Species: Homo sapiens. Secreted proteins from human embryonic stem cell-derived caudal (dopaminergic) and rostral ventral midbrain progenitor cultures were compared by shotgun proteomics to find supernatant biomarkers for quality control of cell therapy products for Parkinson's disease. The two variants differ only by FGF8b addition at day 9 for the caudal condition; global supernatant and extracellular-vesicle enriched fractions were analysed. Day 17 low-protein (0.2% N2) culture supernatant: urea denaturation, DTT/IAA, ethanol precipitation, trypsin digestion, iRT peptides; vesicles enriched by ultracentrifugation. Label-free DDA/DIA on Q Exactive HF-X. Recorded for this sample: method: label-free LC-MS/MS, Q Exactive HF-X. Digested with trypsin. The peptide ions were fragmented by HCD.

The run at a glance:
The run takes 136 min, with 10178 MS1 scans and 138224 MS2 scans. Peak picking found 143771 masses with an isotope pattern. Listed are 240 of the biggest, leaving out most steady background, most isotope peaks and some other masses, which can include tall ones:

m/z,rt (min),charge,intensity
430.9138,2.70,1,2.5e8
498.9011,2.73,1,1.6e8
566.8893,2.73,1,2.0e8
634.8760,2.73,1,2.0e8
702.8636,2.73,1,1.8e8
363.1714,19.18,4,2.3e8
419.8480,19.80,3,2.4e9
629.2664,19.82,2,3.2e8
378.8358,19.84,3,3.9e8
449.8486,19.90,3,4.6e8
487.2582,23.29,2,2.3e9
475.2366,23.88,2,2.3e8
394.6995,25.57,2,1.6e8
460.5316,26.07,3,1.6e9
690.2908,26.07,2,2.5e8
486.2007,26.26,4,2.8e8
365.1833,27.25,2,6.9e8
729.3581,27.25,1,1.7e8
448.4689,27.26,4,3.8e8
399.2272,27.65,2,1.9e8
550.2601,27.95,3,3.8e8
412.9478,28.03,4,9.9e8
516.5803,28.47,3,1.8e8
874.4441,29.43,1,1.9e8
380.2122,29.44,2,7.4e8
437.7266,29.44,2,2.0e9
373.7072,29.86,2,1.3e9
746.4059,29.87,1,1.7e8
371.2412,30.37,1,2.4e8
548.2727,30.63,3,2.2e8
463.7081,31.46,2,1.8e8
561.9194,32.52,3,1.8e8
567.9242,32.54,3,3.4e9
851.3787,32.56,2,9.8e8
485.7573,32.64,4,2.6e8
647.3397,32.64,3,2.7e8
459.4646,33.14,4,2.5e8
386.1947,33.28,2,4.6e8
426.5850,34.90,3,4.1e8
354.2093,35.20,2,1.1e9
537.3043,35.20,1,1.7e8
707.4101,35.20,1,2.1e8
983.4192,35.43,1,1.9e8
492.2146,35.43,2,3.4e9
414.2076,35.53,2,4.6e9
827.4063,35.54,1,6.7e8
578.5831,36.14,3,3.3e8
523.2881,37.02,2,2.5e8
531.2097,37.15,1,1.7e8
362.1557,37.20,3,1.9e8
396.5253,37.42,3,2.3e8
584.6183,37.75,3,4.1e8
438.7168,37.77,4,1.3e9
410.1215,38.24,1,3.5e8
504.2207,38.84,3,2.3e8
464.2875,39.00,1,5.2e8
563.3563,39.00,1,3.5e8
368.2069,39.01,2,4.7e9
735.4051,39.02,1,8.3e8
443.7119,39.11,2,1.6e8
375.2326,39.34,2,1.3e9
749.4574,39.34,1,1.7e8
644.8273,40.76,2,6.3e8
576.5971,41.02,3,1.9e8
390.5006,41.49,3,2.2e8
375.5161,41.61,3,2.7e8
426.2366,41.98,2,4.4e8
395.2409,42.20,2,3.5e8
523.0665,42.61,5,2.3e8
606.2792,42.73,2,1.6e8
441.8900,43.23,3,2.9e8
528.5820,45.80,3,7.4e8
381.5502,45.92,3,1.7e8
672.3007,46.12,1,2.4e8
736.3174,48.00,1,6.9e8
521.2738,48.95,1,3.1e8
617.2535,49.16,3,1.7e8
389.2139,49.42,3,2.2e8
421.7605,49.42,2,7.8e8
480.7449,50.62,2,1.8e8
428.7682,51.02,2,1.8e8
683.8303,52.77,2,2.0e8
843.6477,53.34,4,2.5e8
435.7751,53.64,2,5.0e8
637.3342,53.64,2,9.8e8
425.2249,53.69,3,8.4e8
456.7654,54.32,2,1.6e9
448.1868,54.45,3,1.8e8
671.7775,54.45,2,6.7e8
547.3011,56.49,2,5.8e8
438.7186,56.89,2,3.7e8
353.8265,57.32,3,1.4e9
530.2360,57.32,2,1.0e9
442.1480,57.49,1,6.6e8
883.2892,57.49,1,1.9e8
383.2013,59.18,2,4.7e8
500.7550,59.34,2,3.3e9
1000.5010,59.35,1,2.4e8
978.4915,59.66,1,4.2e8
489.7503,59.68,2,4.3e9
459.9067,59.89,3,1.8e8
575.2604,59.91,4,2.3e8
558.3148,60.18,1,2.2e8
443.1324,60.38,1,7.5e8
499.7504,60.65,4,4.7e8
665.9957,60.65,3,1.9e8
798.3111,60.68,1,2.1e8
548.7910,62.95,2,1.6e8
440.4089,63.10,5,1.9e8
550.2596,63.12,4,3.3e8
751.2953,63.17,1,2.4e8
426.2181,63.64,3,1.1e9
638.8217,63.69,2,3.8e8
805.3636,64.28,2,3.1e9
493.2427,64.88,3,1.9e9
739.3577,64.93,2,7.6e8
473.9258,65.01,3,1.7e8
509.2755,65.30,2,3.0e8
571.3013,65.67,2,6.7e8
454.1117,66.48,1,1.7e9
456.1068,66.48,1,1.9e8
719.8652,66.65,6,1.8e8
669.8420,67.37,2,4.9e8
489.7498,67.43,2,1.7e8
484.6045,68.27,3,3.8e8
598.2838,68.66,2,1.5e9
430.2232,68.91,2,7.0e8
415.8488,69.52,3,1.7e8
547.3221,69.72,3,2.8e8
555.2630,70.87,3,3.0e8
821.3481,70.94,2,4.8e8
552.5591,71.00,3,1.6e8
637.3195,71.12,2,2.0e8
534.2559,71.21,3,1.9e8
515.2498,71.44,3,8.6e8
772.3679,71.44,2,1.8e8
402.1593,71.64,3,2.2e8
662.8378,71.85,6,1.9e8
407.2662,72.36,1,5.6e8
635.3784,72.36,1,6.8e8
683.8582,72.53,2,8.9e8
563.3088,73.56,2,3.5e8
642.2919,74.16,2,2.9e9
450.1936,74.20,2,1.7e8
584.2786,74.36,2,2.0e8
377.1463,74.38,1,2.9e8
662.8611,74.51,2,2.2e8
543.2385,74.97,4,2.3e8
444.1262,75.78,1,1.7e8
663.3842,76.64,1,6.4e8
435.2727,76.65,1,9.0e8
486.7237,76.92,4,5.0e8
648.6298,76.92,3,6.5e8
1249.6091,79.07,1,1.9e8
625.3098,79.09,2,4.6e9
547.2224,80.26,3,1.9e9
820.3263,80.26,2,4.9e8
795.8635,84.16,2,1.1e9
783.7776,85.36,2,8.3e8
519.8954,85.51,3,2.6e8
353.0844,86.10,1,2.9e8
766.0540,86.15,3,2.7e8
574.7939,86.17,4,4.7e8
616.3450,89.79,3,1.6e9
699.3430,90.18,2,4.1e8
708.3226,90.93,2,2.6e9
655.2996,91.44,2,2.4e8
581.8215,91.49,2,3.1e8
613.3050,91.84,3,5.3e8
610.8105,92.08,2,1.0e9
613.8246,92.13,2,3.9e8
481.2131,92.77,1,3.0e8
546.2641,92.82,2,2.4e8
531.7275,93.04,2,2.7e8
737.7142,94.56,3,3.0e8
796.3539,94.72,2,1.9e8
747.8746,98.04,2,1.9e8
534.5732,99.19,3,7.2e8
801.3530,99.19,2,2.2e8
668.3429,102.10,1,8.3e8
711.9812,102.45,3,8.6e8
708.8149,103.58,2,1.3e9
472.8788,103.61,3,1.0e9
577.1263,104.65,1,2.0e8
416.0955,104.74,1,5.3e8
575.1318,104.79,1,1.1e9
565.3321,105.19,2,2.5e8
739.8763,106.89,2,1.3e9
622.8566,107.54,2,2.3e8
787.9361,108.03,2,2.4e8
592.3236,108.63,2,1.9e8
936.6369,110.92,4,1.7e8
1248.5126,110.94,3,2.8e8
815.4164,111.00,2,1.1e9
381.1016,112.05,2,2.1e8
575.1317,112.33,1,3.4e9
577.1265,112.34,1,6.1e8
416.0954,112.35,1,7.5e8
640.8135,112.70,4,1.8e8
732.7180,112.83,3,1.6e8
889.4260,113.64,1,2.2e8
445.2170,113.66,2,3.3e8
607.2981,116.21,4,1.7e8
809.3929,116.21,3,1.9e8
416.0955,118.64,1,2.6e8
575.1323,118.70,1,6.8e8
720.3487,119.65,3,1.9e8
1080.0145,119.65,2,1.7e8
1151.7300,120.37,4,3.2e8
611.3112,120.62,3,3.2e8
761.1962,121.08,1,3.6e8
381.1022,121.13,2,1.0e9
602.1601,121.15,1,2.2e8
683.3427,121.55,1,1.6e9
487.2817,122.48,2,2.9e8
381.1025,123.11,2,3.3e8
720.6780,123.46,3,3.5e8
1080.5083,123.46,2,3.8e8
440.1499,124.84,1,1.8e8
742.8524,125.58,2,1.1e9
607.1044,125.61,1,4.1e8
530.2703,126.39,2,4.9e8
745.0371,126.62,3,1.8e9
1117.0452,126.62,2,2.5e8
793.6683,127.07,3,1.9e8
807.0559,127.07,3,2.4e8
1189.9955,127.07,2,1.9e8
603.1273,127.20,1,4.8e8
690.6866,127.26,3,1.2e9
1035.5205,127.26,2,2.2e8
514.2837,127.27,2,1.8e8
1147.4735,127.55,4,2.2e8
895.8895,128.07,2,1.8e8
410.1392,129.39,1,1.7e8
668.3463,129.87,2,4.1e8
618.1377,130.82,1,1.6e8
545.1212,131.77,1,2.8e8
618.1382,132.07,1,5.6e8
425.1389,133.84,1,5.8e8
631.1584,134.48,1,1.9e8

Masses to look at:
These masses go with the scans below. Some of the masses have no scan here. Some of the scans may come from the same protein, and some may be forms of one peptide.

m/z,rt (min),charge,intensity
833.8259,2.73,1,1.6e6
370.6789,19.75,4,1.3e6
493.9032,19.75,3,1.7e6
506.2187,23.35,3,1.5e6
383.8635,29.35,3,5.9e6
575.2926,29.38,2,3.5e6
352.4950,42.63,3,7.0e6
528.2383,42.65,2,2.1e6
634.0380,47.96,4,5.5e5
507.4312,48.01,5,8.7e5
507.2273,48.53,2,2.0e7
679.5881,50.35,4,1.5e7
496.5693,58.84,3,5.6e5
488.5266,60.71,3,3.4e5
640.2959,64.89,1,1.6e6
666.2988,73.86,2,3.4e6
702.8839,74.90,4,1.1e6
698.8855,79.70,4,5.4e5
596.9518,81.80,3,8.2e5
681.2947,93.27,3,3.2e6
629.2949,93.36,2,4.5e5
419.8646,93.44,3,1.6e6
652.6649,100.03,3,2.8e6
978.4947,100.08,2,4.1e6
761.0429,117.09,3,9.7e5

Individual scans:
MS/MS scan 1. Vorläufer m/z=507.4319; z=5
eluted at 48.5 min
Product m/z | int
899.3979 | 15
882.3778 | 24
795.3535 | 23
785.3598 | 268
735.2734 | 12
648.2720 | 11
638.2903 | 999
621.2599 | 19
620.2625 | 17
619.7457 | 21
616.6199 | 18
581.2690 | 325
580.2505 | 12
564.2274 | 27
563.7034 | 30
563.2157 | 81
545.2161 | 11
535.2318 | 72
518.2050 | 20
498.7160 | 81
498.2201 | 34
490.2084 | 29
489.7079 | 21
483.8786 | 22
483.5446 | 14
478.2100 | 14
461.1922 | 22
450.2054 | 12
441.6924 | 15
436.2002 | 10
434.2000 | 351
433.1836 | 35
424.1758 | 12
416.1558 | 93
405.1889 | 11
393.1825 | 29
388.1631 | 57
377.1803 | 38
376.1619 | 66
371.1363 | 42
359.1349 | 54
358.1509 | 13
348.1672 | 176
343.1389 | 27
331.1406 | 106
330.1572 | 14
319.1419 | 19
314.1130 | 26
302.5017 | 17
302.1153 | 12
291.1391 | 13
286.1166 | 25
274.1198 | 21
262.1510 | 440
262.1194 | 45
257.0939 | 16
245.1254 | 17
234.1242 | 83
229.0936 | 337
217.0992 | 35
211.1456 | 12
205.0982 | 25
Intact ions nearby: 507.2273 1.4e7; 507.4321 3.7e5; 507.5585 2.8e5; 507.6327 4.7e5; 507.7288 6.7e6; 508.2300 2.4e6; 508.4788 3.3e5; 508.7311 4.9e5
Peak identities: 205.0982 internal FG, 229.0936 internal GGN, 234.1242 internal NF-CO, 245.1254 y2-NH3, 262.1194 internal NF, 262.1510 y2, 291.1391 y5^2, 319.1419 internal GNF, 376.1619 internal GGNF, 377.1803 y3, 393.1825 y7^2, 434.2000 y4, 441.6924 y8-NH3^2, 450.2054 y8^2, 498.2201 y10-H2O^2, 498.7160 y10-NH3^2, 581.2690 y5, 621.2599 y6-NH3, 638.2903 y6, 785.3598 y7, 882.3778 y8-NH3, 899.3979 y8
Possible identities:
1. QEM[Oxidation]QEVQSSRSGRGGNFGFGDSR isolated at M+1 (more likely than not, 75%)
2. something unlisted (less likely, 25%)

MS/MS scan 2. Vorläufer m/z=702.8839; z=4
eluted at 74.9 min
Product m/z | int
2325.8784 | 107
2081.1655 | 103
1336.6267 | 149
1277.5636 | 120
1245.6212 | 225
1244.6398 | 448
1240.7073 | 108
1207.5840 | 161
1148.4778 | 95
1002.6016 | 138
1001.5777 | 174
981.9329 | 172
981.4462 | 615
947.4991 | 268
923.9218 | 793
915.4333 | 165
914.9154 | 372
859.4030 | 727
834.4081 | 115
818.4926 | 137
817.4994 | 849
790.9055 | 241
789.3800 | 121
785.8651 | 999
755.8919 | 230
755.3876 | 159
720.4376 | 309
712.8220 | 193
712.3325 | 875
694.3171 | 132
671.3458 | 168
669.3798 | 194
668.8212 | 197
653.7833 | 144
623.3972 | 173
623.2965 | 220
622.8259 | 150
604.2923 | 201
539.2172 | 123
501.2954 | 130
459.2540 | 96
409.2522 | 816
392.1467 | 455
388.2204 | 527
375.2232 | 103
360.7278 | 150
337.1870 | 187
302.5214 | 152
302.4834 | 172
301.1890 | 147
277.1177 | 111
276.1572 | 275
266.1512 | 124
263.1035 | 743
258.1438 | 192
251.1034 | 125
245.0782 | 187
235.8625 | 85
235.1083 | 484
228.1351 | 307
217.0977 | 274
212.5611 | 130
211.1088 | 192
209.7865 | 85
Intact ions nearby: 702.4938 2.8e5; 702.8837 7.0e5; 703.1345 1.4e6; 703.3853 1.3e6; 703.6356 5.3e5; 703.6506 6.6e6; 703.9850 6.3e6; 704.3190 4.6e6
Peak identities: 211.1088 b2-NH3, 228.1351 b2, 266.1512 internal APP, 301.1890 y3, 337.1870 internal APPA, 360.7278 y7^2, 409.2522 y8^2, 501.2954 y10^2, 623.3972 y6, 669.3798 y14^2, 694.3171 b7-H2O, 712.3325 b7, 720.4376 y7, 817.4994 y8, 1001.5777 y10, 1240.7073 y13
Possible identities:
1. VQPGENSVLHLPEAPPAAP[Oxidation]APPPPKPGK (about even, 40%)
2. something unlisted (about even, 60%)

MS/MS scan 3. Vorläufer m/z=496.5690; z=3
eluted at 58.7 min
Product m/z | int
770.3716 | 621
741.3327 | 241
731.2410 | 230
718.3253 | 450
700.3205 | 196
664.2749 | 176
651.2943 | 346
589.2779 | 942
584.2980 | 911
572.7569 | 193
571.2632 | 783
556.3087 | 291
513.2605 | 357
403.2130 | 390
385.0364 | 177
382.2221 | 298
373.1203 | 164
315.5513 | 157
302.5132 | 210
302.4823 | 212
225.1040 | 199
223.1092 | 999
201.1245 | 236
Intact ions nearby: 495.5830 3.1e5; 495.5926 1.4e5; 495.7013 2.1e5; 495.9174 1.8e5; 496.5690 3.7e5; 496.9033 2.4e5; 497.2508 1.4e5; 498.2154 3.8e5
Peak identities: 382.2221 b4, 403.2130 y3, 513.2605 b5, 571.2632 y5-H2O, 584.2980 b6, 589.2779 y5, 718.3253 y6, 770.3716 b7
Possible identities:
1. RGPAMAWEGEPMR (almost certain, 99%)

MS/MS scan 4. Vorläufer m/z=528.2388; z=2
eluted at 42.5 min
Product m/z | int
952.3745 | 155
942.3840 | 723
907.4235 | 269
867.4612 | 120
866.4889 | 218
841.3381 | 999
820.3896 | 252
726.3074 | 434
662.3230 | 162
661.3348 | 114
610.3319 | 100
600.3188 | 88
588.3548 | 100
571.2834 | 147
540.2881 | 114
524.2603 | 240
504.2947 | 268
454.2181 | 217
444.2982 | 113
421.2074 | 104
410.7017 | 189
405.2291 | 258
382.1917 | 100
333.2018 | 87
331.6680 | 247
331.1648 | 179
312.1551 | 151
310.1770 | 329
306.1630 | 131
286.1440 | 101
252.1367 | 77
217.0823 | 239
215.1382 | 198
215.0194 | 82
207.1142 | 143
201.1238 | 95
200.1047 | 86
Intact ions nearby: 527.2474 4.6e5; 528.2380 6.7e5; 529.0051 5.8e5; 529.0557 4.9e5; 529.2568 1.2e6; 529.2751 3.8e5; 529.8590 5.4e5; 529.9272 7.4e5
Peak identities: 215.1382 b2, 217.0823 internal TD, 306.1630 y2, 312.1551 b3-H2O, 405.2291 y3, 504.2947 y4, 726.3074 y5, 841.3381 y6, 942.3840 y7
Possible identities:
1. LTDC[Cysteinyl]VVMR (highly likely, 90%)

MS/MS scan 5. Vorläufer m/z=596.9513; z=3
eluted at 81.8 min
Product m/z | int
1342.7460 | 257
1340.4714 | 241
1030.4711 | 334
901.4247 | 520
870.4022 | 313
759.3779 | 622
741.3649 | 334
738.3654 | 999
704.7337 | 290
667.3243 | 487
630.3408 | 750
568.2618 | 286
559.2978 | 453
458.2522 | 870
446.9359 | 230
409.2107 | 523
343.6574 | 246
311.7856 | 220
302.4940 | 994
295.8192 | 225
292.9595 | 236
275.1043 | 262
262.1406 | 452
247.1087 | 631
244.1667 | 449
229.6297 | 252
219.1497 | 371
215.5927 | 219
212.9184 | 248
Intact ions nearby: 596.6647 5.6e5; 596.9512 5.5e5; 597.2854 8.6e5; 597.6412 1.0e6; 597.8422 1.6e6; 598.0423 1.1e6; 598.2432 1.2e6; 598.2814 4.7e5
Peak identities: 229.6297 y3^2, 458.2522 y3, 559.2978 y4, 568.2618 b5, 630.3408 y5, 667.3243 b6, 738.3654 b7, 741.3649 y6-H2O, 759.3779 y6, 870.4022 y7-H2O, 901.4247 b8, 1030.4711 b9
Possible identities:
1. AMLHDVAYEEATPWR (almost certain, 99%)

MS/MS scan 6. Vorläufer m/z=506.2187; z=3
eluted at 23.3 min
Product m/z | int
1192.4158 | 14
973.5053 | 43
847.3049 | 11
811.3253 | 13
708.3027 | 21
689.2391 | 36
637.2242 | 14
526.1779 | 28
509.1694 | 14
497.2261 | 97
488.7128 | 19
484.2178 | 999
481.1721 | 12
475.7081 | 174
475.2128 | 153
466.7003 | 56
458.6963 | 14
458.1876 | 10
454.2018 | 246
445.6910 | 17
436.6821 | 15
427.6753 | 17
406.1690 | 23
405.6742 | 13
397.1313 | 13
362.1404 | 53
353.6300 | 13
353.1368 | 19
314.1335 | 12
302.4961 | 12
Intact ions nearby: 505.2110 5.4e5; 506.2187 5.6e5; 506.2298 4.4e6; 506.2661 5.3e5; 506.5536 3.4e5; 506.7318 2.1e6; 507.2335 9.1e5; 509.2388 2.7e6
Peak identities: 397.1313 y2, 526.1779 y3, 689.2391 y4, 847.3049 y6, 1192.4158 y9
Possible identities:
1. VKPTDEGTYEC[Cysteinyl]R (about even, 40%)
2. something unlisted (about even, 60%)

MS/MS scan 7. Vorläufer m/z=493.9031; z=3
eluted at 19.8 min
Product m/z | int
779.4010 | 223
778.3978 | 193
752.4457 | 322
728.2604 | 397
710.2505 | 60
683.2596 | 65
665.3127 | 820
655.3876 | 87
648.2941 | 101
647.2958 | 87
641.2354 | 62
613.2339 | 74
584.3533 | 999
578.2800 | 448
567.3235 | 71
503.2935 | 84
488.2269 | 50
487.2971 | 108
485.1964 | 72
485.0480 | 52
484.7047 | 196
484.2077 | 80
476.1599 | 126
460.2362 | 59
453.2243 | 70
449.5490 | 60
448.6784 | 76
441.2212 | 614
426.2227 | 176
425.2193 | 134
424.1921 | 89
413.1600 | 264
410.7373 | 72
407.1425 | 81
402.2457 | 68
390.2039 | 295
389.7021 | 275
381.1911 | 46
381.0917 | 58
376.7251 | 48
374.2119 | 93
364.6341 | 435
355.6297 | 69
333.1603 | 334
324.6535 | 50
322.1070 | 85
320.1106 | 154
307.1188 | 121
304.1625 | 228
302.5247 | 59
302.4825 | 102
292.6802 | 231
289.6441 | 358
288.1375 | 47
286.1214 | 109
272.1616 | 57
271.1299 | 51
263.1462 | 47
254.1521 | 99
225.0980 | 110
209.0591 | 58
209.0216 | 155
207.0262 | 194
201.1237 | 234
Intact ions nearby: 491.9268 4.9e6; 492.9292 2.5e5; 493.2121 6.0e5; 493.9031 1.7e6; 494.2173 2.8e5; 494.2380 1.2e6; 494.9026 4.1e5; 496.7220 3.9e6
Peak identities: 292.6802 y5^2, 307.1188 b4^2, 355.6297 b5-H2O^2, 364.6341 b5^2, 374.2119 y3, 376.7251 y7^2, 413.1600 b6^2, 448.6784 b7^2, 487.2971 y4, 488.2269 prec-NH3^3, 567.3235 y5-NH3, 584.3533 y5, 613.2339 b4, 655.3876 y6, 710.2505 b5-H2O, 728.2604 b5, 752.4457 y7
Possible identities:
1. RPC[Cysteinyl]HDPAPLQAR (highly likely, 85%)
2. something unlisted (less likely, 15%)

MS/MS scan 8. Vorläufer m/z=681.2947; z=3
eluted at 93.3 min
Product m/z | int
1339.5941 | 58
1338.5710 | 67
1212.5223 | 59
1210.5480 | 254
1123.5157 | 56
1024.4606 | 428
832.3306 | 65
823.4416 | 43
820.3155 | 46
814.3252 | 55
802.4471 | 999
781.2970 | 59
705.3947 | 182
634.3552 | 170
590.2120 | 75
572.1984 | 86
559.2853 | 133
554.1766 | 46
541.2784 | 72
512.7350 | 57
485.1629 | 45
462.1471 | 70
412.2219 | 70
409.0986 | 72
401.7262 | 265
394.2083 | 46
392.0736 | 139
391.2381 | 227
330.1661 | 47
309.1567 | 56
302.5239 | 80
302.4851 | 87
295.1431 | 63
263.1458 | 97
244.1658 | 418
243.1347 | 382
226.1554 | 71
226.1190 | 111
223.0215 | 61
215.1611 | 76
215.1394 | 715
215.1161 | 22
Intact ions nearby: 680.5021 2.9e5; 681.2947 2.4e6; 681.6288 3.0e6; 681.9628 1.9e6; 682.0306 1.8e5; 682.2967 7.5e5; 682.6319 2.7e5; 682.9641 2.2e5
Peak identities: 215.1394 a2, 226.1190 internal PAG, 226.1554 y2-H2O, 243.1347 b2, 244.1658 y2, 330.1661 b3, 391.2381 y3, 401.7262 y8^2, 409.0986 internal WC[Cysteinyl], 412.2219 internal PAGSV, 512.7350 y9^2, 559.2853 internal PAGSVF, 634.3552 y6, 705.3947 y7, 802.4471 y8, 814.3252 b9-H2O, 832.3306 b9, 1024.4606 y9, 1210.5480 y10
Possible identities:
1. LESSDGDGAWC[Cysteinyl]PAGSVFPK (highly likely, 90%)

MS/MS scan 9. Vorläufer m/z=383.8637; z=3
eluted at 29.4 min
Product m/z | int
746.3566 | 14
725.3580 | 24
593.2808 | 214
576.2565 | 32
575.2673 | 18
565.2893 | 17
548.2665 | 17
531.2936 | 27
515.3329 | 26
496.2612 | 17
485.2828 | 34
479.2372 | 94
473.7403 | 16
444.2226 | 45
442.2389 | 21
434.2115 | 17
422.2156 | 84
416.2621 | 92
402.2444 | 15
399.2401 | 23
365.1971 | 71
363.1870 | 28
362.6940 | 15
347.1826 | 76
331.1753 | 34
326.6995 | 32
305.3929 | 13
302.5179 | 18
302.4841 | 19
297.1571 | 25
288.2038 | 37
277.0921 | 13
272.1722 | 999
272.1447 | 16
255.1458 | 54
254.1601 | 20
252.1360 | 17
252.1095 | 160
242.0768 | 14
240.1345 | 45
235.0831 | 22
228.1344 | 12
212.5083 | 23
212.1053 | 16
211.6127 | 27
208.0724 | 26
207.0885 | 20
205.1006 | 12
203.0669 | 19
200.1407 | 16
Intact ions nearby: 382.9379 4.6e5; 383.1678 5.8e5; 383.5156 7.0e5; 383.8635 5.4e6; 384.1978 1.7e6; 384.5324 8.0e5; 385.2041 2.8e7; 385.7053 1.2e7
Peak identities: 200.1407 internal NL-CO, 211.6127 b4^2, 228.1344 internal NL, 235.0831 b2-NH3, 252.1095 b2, 254.1601 y2-H2O, 255.1458 y2-NH3, 272.1722 y2, 347.1826 b3-H2O, 365.1971 b3, 422.2156 b4, 444.2226 y4, 479.2372 b5, 565.2893 a6, 575.2673 b6-H2O, 576.2565 b6-NH3, 593.2808 b6, 746.3566 b8-NH3
Possible identities:
1. HNLGGNLGDPR (almost certain, 99%)

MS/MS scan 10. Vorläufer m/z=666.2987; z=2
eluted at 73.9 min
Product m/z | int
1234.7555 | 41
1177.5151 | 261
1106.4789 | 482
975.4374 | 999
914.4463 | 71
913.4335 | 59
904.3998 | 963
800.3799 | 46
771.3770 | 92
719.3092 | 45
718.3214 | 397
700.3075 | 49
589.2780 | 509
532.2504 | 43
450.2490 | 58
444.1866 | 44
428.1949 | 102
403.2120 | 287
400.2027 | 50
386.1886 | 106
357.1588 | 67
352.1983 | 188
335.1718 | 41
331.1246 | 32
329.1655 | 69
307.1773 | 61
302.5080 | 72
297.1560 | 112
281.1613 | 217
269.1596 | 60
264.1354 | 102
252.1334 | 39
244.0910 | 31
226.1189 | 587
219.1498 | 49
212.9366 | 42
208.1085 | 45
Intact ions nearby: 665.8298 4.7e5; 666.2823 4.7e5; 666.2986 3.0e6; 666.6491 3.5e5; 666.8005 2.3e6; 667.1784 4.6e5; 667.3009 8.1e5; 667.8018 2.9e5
Against scan 3, this peptide measures about 156.10 Da lighter. Recurring here: that scan's y3, y5 and y6. Shifted by that mass: that scan's b4 to 226.1189 (b3 here), b5 to 357.1588 (b4 here), b6 to 428.1949 (b5 here).
Peak identities: 208.1085 b3-H2O, 226.1189 b3, 329.1655 a4, 357.1588 b4, 386.1886 y3-NH3, 400.2027 a5, 403.2120 y3, 428.1949 b5, 444.1866 y7-NH3^2, 532.2504 y4, 589.2780 y5, 700.3075 y6-H2O, 718.3214 y6, 904.3998 y7, 975.4374 y8, 1106.4789 y9, 1177.5151 y10
Possible identities:
1. GPAMAWEGEPMR (almost certain, 99%)

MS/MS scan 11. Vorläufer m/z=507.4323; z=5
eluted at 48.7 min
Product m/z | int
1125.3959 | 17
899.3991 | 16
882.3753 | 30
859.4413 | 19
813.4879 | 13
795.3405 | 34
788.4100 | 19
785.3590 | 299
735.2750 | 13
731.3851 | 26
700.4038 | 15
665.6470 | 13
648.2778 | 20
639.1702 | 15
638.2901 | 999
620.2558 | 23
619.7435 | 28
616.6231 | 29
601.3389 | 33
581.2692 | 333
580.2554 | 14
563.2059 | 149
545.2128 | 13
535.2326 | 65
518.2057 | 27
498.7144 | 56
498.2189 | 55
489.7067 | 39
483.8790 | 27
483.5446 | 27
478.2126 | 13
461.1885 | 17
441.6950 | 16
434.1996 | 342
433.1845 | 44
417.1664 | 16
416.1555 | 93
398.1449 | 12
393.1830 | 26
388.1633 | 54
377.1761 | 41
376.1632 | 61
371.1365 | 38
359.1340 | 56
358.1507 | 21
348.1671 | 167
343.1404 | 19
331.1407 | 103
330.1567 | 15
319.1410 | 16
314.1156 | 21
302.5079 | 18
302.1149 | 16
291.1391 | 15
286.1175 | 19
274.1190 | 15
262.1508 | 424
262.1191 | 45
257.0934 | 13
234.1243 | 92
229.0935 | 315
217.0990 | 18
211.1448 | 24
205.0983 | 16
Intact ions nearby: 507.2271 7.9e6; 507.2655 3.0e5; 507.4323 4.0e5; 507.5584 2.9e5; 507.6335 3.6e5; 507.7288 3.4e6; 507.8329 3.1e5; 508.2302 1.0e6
Peak identities: 205.0983 internal FG, 229.0935 internal GGN, 234.1243 internal NF-CO, 262.1191 internal NF, 262.1508 y2, 291.1391 y5^2, 319.1410 internal GNF, 376.1632 internal GGNF, 377.1761 y3, 393.1830 y7^2, 434.1996 y4, 441.6950 y8-NH3^2, 498.2189 y10-H2O^2, 498.7144 y10-NH3^2, 581.2692 y5, 638.2901 y6, 785.3590 y7, 882.3753 y8-NH3, 899.3991 y8
Possible identities:
1. QEM[Oxidation]QEVQSSRSGRGGNFGFGDSR isolated at M+1 (highly likely, 85%)
2. something unlisted (less likely, 15%)

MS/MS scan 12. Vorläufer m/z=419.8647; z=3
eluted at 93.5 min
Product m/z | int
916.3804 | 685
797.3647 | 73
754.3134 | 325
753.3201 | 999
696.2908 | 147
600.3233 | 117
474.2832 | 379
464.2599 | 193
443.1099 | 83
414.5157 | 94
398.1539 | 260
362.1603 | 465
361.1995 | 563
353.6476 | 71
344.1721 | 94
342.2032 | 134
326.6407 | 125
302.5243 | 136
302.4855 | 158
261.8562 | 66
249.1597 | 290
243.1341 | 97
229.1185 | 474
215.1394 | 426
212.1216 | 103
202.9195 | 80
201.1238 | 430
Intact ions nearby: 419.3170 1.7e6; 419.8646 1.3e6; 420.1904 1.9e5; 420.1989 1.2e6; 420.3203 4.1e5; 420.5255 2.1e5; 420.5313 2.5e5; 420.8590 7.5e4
Peak identities: 201.1238 a2, 215.1394 internal EL-CO, 229.1185 b2, 243.1341 internal EL, 342.2032 b3, 344.1721 y2-NH3, 361.1995 y2, 474.2832 y3, 696.2908 y4, 753.3201 y5, 916.3804 y6
Possible identities:
1. VELYGC[Cysteinyl]LWR (highly likely, 90%)

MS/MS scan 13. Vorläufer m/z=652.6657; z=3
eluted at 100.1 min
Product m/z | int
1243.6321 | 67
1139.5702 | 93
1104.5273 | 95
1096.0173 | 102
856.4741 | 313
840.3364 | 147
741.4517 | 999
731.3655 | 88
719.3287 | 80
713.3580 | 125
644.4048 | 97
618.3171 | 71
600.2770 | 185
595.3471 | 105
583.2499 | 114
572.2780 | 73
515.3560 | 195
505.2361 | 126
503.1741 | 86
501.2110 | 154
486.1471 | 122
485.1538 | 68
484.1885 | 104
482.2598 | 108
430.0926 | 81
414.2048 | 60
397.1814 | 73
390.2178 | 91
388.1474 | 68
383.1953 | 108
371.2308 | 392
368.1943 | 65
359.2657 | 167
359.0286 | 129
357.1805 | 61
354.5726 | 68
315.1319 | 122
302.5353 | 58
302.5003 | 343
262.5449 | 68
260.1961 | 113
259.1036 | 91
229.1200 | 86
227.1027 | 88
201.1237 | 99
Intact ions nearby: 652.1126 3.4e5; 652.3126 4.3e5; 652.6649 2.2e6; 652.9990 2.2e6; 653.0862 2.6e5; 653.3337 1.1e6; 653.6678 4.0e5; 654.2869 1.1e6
Peak identities: 201.1237 internal IS, 227.1027 internal PE, 229.1200 internal EV, 259.1036 internal SGN, 260.1961 y2, 315.1319 internal GQE, 357.1805 internal QEV, 359.2657 y3, 371.2308 y7^2, 383.1953 internal PEGV, 388.1474 internal SGNE, 482.2598 internal PEGVV, 484.1885 b4-NH3, 501.2110 b4, 515.3560 y5, 583.2499 b5-NH3, 595.3471 internal PEGVVL, 600.2770 b5, 644.4048 y6, 713.3580 b6, 741.4517 y7, 856.4741 y8, 1139.5702 y11-NH3, 1243.6321 y12
Possible identities:
1. WGQEVISGNEDPEGVVLK (almost certain, 99%)

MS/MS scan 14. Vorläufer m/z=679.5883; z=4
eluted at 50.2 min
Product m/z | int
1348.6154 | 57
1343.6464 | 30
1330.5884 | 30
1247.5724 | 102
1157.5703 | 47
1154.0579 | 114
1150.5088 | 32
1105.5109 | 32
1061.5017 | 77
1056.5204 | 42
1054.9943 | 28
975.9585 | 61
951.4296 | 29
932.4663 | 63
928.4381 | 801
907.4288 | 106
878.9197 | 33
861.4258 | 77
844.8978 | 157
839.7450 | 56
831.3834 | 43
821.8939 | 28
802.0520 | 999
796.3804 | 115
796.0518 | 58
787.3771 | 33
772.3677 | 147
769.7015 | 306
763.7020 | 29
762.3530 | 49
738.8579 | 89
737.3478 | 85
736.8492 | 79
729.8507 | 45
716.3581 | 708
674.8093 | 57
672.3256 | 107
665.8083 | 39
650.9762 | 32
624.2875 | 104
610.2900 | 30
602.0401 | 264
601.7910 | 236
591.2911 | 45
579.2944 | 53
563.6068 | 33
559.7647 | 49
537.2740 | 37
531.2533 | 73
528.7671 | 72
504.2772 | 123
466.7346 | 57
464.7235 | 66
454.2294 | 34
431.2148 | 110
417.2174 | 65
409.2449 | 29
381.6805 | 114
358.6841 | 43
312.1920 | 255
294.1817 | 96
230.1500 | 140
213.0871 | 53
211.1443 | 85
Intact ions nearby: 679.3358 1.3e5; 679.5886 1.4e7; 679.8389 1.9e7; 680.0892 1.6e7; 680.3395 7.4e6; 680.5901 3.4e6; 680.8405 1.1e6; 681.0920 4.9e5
Peak identities: none
Possible identities: no reliable match

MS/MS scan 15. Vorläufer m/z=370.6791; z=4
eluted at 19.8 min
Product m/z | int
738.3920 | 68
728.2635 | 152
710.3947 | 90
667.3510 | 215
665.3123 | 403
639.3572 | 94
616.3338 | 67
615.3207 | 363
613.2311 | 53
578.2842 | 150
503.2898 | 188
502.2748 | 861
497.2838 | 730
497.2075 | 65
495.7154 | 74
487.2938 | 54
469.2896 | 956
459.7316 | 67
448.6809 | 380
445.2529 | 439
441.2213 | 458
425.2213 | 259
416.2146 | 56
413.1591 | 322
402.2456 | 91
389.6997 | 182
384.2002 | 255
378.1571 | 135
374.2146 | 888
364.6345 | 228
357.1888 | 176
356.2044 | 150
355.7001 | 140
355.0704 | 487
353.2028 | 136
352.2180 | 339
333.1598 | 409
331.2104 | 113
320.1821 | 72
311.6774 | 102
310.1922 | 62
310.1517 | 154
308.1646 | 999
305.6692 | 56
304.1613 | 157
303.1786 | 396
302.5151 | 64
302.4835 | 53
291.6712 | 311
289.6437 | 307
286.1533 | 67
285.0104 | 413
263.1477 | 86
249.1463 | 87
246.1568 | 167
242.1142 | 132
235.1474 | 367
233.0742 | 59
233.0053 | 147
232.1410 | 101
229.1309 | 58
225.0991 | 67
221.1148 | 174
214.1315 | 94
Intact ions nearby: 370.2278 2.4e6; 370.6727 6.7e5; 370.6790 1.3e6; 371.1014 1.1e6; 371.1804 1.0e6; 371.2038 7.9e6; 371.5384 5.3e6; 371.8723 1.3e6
Same neutral mass as scan 7, in a different charge state and at about the same time. Shared peaks include scan 7's b4, b5, b5^2, b6^2, b7^2, y3 and y4.
Peak identities: 229.1309 y2-NH3, 246.1568 y2, 356.2044 y3-H2O, 357.1888 y3-NH3, 364.6345 b5^2, 374.2146 y3, 413.1591 b6^2, 448.6809 b7^2, 469.2896 y4-H2O, 487.2938 y4, 497.2075 b8^2, 613.2311 b4, 728.2635 b5
Possible identities:
1. RPC[Cysteinyl]HDPAPLQAR (highly likely, 85%)
2. something unlisted (less likely, 15%)

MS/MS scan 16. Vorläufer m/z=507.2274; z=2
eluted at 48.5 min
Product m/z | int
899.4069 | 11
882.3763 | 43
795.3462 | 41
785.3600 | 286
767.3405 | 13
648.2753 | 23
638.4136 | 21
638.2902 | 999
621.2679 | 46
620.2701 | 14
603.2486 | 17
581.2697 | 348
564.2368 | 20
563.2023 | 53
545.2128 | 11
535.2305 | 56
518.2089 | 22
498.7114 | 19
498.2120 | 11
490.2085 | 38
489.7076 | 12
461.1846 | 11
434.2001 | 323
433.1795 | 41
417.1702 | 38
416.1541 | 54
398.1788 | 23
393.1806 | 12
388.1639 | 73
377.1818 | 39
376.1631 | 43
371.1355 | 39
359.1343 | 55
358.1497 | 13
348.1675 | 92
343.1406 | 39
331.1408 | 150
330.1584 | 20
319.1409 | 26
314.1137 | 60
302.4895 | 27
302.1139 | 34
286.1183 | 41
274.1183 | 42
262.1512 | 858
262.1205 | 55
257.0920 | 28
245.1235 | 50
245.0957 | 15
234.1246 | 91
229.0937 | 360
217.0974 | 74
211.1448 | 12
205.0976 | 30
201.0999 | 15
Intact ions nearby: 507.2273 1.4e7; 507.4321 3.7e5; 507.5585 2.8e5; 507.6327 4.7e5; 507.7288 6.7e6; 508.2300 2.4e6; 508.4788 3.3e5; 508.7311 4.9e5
Peak identities: 201.0999 a3, 205.0976 internal FG, 229.0937 b3, 234.1246 internal NF-CO, 245.1235 y2-NH3, 262.1205 internal NF, 262.1512 y2, 319.1409 internal GNF, 348.1675 a4, 358.1497 b4-H2O, 359.1343 b4-NH3, 376.1631 b4, 377.1818 y3, 393.1806 y7^2, 416.1541 b5-NH3, 417.1702 y4-NH3, 433.1795 b5, 434.2001 y4, 498.7114 prec-NH3^2, 564.2368 y5-NH3, 581.2697 y5, 621.2679 y6-NH3, 638.2902 y6, 785.3600 y7, 882.3763 y8-NH3, 899.4069 y8
Possible identities:
1. GGNFGFGDSR (almost certain, 99%)

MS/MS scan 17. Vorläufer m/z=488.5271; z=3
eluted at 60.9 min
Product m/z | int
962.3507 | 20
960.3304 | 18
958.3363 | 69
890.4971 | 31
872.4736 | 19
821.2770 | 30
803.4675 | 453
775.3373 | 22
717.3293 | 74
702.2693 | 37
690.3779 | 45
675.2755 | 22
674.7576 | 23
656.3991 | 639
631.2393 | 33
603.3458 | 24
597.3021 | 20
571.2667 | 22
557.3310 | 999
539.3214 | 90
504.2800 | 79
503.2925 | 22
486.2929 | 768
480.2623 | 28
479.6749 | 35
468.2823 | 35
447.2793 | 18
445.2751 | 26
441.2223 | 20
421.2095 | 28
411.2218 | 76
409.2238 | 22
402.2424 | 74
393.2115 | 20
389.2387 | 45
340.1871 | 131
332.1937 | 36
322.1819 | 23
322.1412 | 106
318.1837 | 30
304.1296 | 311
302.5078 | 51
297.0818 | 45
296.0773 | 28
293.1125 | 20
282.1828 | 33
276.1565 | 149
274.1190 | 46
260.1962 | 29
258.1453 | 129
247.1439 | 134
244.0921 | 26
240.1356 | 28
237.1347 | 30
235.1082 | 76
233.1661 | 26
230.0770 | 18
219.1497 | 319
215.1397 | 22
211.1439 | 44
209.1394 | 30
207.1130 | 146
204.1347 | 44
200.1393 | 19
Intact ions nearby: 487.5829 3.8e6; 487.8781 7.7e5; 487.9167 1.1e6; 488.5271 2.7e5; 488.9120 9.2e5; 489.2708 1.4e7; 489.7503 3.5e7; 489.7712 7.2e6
Peak identities: 322.1819 y2, 409.2238 y3, 631.2393 y4, 702.2693 y5, 962.3507 y7
Possible identities:
1. TGEDVEMAC[Cysteinyl]SFR (less likely, 35%)
2. something unlisted (more likely than not, 65%)

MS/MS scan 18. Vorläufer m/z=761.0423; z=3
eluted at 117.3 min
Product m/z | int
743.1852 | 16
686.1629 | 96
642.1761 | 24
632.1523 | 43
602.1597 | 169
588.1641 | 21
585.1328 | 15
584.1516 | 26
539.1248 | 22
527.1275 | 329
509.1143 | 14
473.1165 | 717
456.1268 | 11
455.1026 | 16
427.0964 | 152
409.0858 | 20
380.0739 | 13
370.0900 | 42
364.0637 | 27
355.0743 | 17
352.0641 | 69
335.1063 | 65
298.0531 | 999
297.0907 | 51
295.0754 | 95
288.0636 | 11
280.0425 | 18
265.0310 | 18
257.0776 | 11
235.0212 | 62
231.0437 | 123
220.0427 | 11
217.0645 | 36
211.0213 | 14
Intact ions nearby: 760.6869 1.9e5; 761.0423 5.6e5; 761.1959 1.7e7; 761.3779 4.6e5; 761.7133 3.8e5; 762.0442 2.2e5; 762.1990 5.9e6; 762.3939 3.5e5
Peak identities: none
Possible identities:
1. MAKMIDERQQELTHQEHR isolated at M+1 (less likely, 35%)
2. something unlisted (more likely than not, 65%)

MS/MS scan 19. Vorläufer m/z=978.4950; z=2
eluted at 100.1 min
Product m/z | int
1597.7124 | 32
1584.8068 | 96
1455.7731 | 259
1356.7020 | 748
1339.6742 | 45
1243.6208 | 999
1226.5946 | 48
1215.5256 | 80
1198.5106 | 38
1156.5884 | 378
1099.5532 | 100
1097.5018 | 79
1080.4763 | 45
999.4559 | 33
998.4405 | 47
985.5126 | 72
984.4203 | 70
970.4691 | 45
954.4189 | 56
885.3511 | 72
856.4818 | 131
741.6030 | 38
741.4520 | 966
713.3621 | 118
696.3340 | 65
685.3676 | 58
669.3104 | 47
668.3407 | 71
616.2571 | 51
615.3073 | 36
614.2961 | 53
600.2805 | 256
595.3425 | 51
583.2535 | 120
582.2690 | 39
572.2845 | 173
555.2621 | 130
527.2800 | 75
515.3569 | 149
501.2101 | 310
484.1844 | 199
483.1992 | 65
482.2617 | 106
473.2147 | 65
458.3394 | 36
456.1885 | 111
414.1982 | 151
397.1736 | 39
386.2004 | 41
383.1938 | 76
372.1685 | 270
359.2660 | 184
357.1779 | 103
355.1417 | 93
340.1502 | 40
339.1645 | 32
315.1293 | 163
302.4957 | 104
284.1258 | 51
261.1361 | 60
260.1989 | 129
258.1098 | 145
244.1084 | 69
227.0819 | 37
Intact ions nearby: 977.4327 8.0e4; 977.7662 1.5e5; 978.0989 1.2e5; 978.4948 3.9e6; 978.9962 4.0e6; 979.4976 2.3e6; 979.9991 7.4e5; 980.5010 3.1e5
The same neutral mass as scan 13, at another charge and at about the same time. Recurring here: that scan's b5, b6, y2, y3, y5, y7, y8 and y12.
Peak identities: 244.1084 b2, 258.1098 internal QE, 260.1989 y2, 284.1258 internal PEG, 315.1293 internal GQE, 339.1645 internal QEV-H2O, 355.1417 b3-NH3, 357.1779 internal QEV, 359.2660 y3, 372.1685 b3, 383.1938 internal PEGV, 414.1982 internal GQEV, 458.3394 y4, 473.2147 a4, 482.2617 internal PEGVV, 483.1992 b4-H2O, 484.1844 b4-NH3, 501.2101 b4, 515.3569 y5, 572.2845 a5, 582.2690 b5-H2O, 583.2535 b5-NH3, 595.3425 internal PEGVVL, 600.2805 b5, 685.3676 a6, 696.3340 b6-NH3, 713.3621 b6, 741.4520 y7, 856.4818 y8, 985.5126 y9, 1099.5532 y10, 1156.5884 y11, 1198.5106 b11-NH3, 1215.5256 b11, 1226.5946 y12-NH3, 1243.6208 y12, 1339.6742 y13-NH3, 1356.7020 y13, 1455.7731 y14, 1584.8068 y15, 1597.7124 b15
Possible identities:
1. WGQEVISGNEDPEGVVLK (almost certain, 99%)

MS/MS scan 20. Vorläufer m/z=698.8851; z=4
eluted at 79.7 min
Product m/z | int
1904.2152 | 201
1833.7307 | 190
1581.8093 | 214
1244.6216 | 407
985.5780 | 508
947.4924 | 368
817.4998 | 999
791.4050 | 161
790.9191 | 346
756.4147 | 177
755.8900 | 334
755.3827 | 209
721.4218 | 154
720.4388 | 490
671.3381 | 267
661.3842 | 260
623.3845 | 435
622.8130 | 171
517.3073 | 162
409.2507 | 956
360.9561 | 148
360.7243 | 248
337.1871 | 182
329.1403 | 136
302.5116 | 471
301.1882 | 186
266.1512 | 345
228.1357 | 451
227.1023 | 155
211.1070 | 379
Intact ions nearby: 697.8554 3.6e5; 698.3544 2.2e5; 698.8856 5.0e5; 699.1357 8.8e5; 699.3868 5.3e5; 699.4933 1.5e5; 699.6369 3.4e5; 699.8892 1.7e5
Peak identities: 211.1070 b2-NH3, 227.1023 internal PE, 228.1357 b2, 266.1512 internal APP, 301.1882 y3, 337.1871 internal APPA, 360.7243 y7^2, 409.2507 y8^2, 623.3845 y6, 661.3842 y14^2, 720.4388 y7, 817.4998 y8, 985.5780 y10
Possible identities:
1. VQPGENSVLHLPEAPPAAPAPPPPKPGK (highly likely, 90%)

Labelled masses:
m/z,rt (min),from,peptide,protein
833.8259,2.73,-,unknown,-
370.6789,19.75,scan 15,RPC[Cysteinyl]HDPAPLQAR,FGFBP3
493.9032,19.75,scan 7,RPC[Cysteinyl]HDPAPLQAR,FGFBP3
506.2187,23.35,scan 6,VKPTDEGTYEC[Cysteinyl]R (only a guess),"VSTM2L, if the peptide is right"
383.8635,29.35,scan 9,HNLGGNLGDPR,DDR1
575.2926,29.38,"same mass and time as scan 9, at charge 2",HNLGGNLGDPR,DDR1
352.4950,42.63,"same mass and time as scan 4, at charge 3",LTDC[Cysteinyl]VVMR,HNRNPA2B1 (or a close relative)
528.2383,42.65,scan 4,LTDC[Cysteinyl]VVMR,HNRNPA2B1 (or a close relative)
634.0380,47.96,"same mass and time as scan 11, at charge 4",QEM[Oxidation]QEVQSSRSGRGGNFGFGDSR isolated at M+1,HNRNPA2B1
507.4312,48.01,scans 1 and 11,QEM[Oxidation]QEVQSSRSGRGGNFGFGDSR isolated at M+1,HNRNPA2B1
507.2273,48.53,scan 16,GGNFGFGDSR,HNRNPA2B1
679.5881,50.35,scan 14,unknown,-
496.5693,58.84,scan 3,RGPAMAWEGEPMR,DDR1
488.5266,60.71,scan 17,TGEDVEMAC[Cysteinyl]SFR (only a guess),"VSTM2L, if the peptide is right"
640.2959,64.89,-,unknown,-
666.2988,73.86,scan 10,GPAMAWEGEPMR,DDR1
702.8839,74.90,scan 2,VQPGENSVLHLPEAPPAAP[Oxidation]APPPPKPGK (only a guess),"VSTM2L, if the peptide is right"
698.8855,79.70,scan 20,VQPGENSVLHLPEAPPAAPAPPPPKPGK,VSTM2L
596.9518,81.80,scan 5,AMLHDVAYEEATPWR,OLFML2B
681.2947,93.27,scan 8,LESSDGDGAWC[Cysteinyl]PAGSVFPK,DDR1
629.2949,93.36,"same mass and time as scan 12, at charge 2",VELYGC[Cysteinyl]LWR,DDR1
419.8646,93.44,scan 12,VELYGC[Cysteinyl]LWR,DDR1
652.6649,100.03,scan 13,WGQEVISGNEDPEGVVLK,DDR1
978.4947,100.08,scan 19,WGQEVISGNEDPEGVVLK,DDR1
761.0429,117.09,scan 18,MAKMIDERQQELTHQEHR isolated at M+1 (only a guess),"VCL, if the peptide is right"

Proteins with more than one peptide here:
- Scans 3, 8, 9, 10, 12, 13 and 19: 6 peptides of Epithelial discoidin domain-containing receptor 1 (DDR1, Q08345). These scans cover residues 64-82, 136-153, 180-188 and 307-330 of its 913 residues.
- Scans 4, 11 and 16: 3 peptides of Heterogeneous nuclear ribonucleoproteins A2/B1 (HNRNPA2B1, P22626). These scans cover residues 47-54 and 191-213 of its 353 residues. 1 of the peptides could also come from a close relative. Scan 1 may belong here too.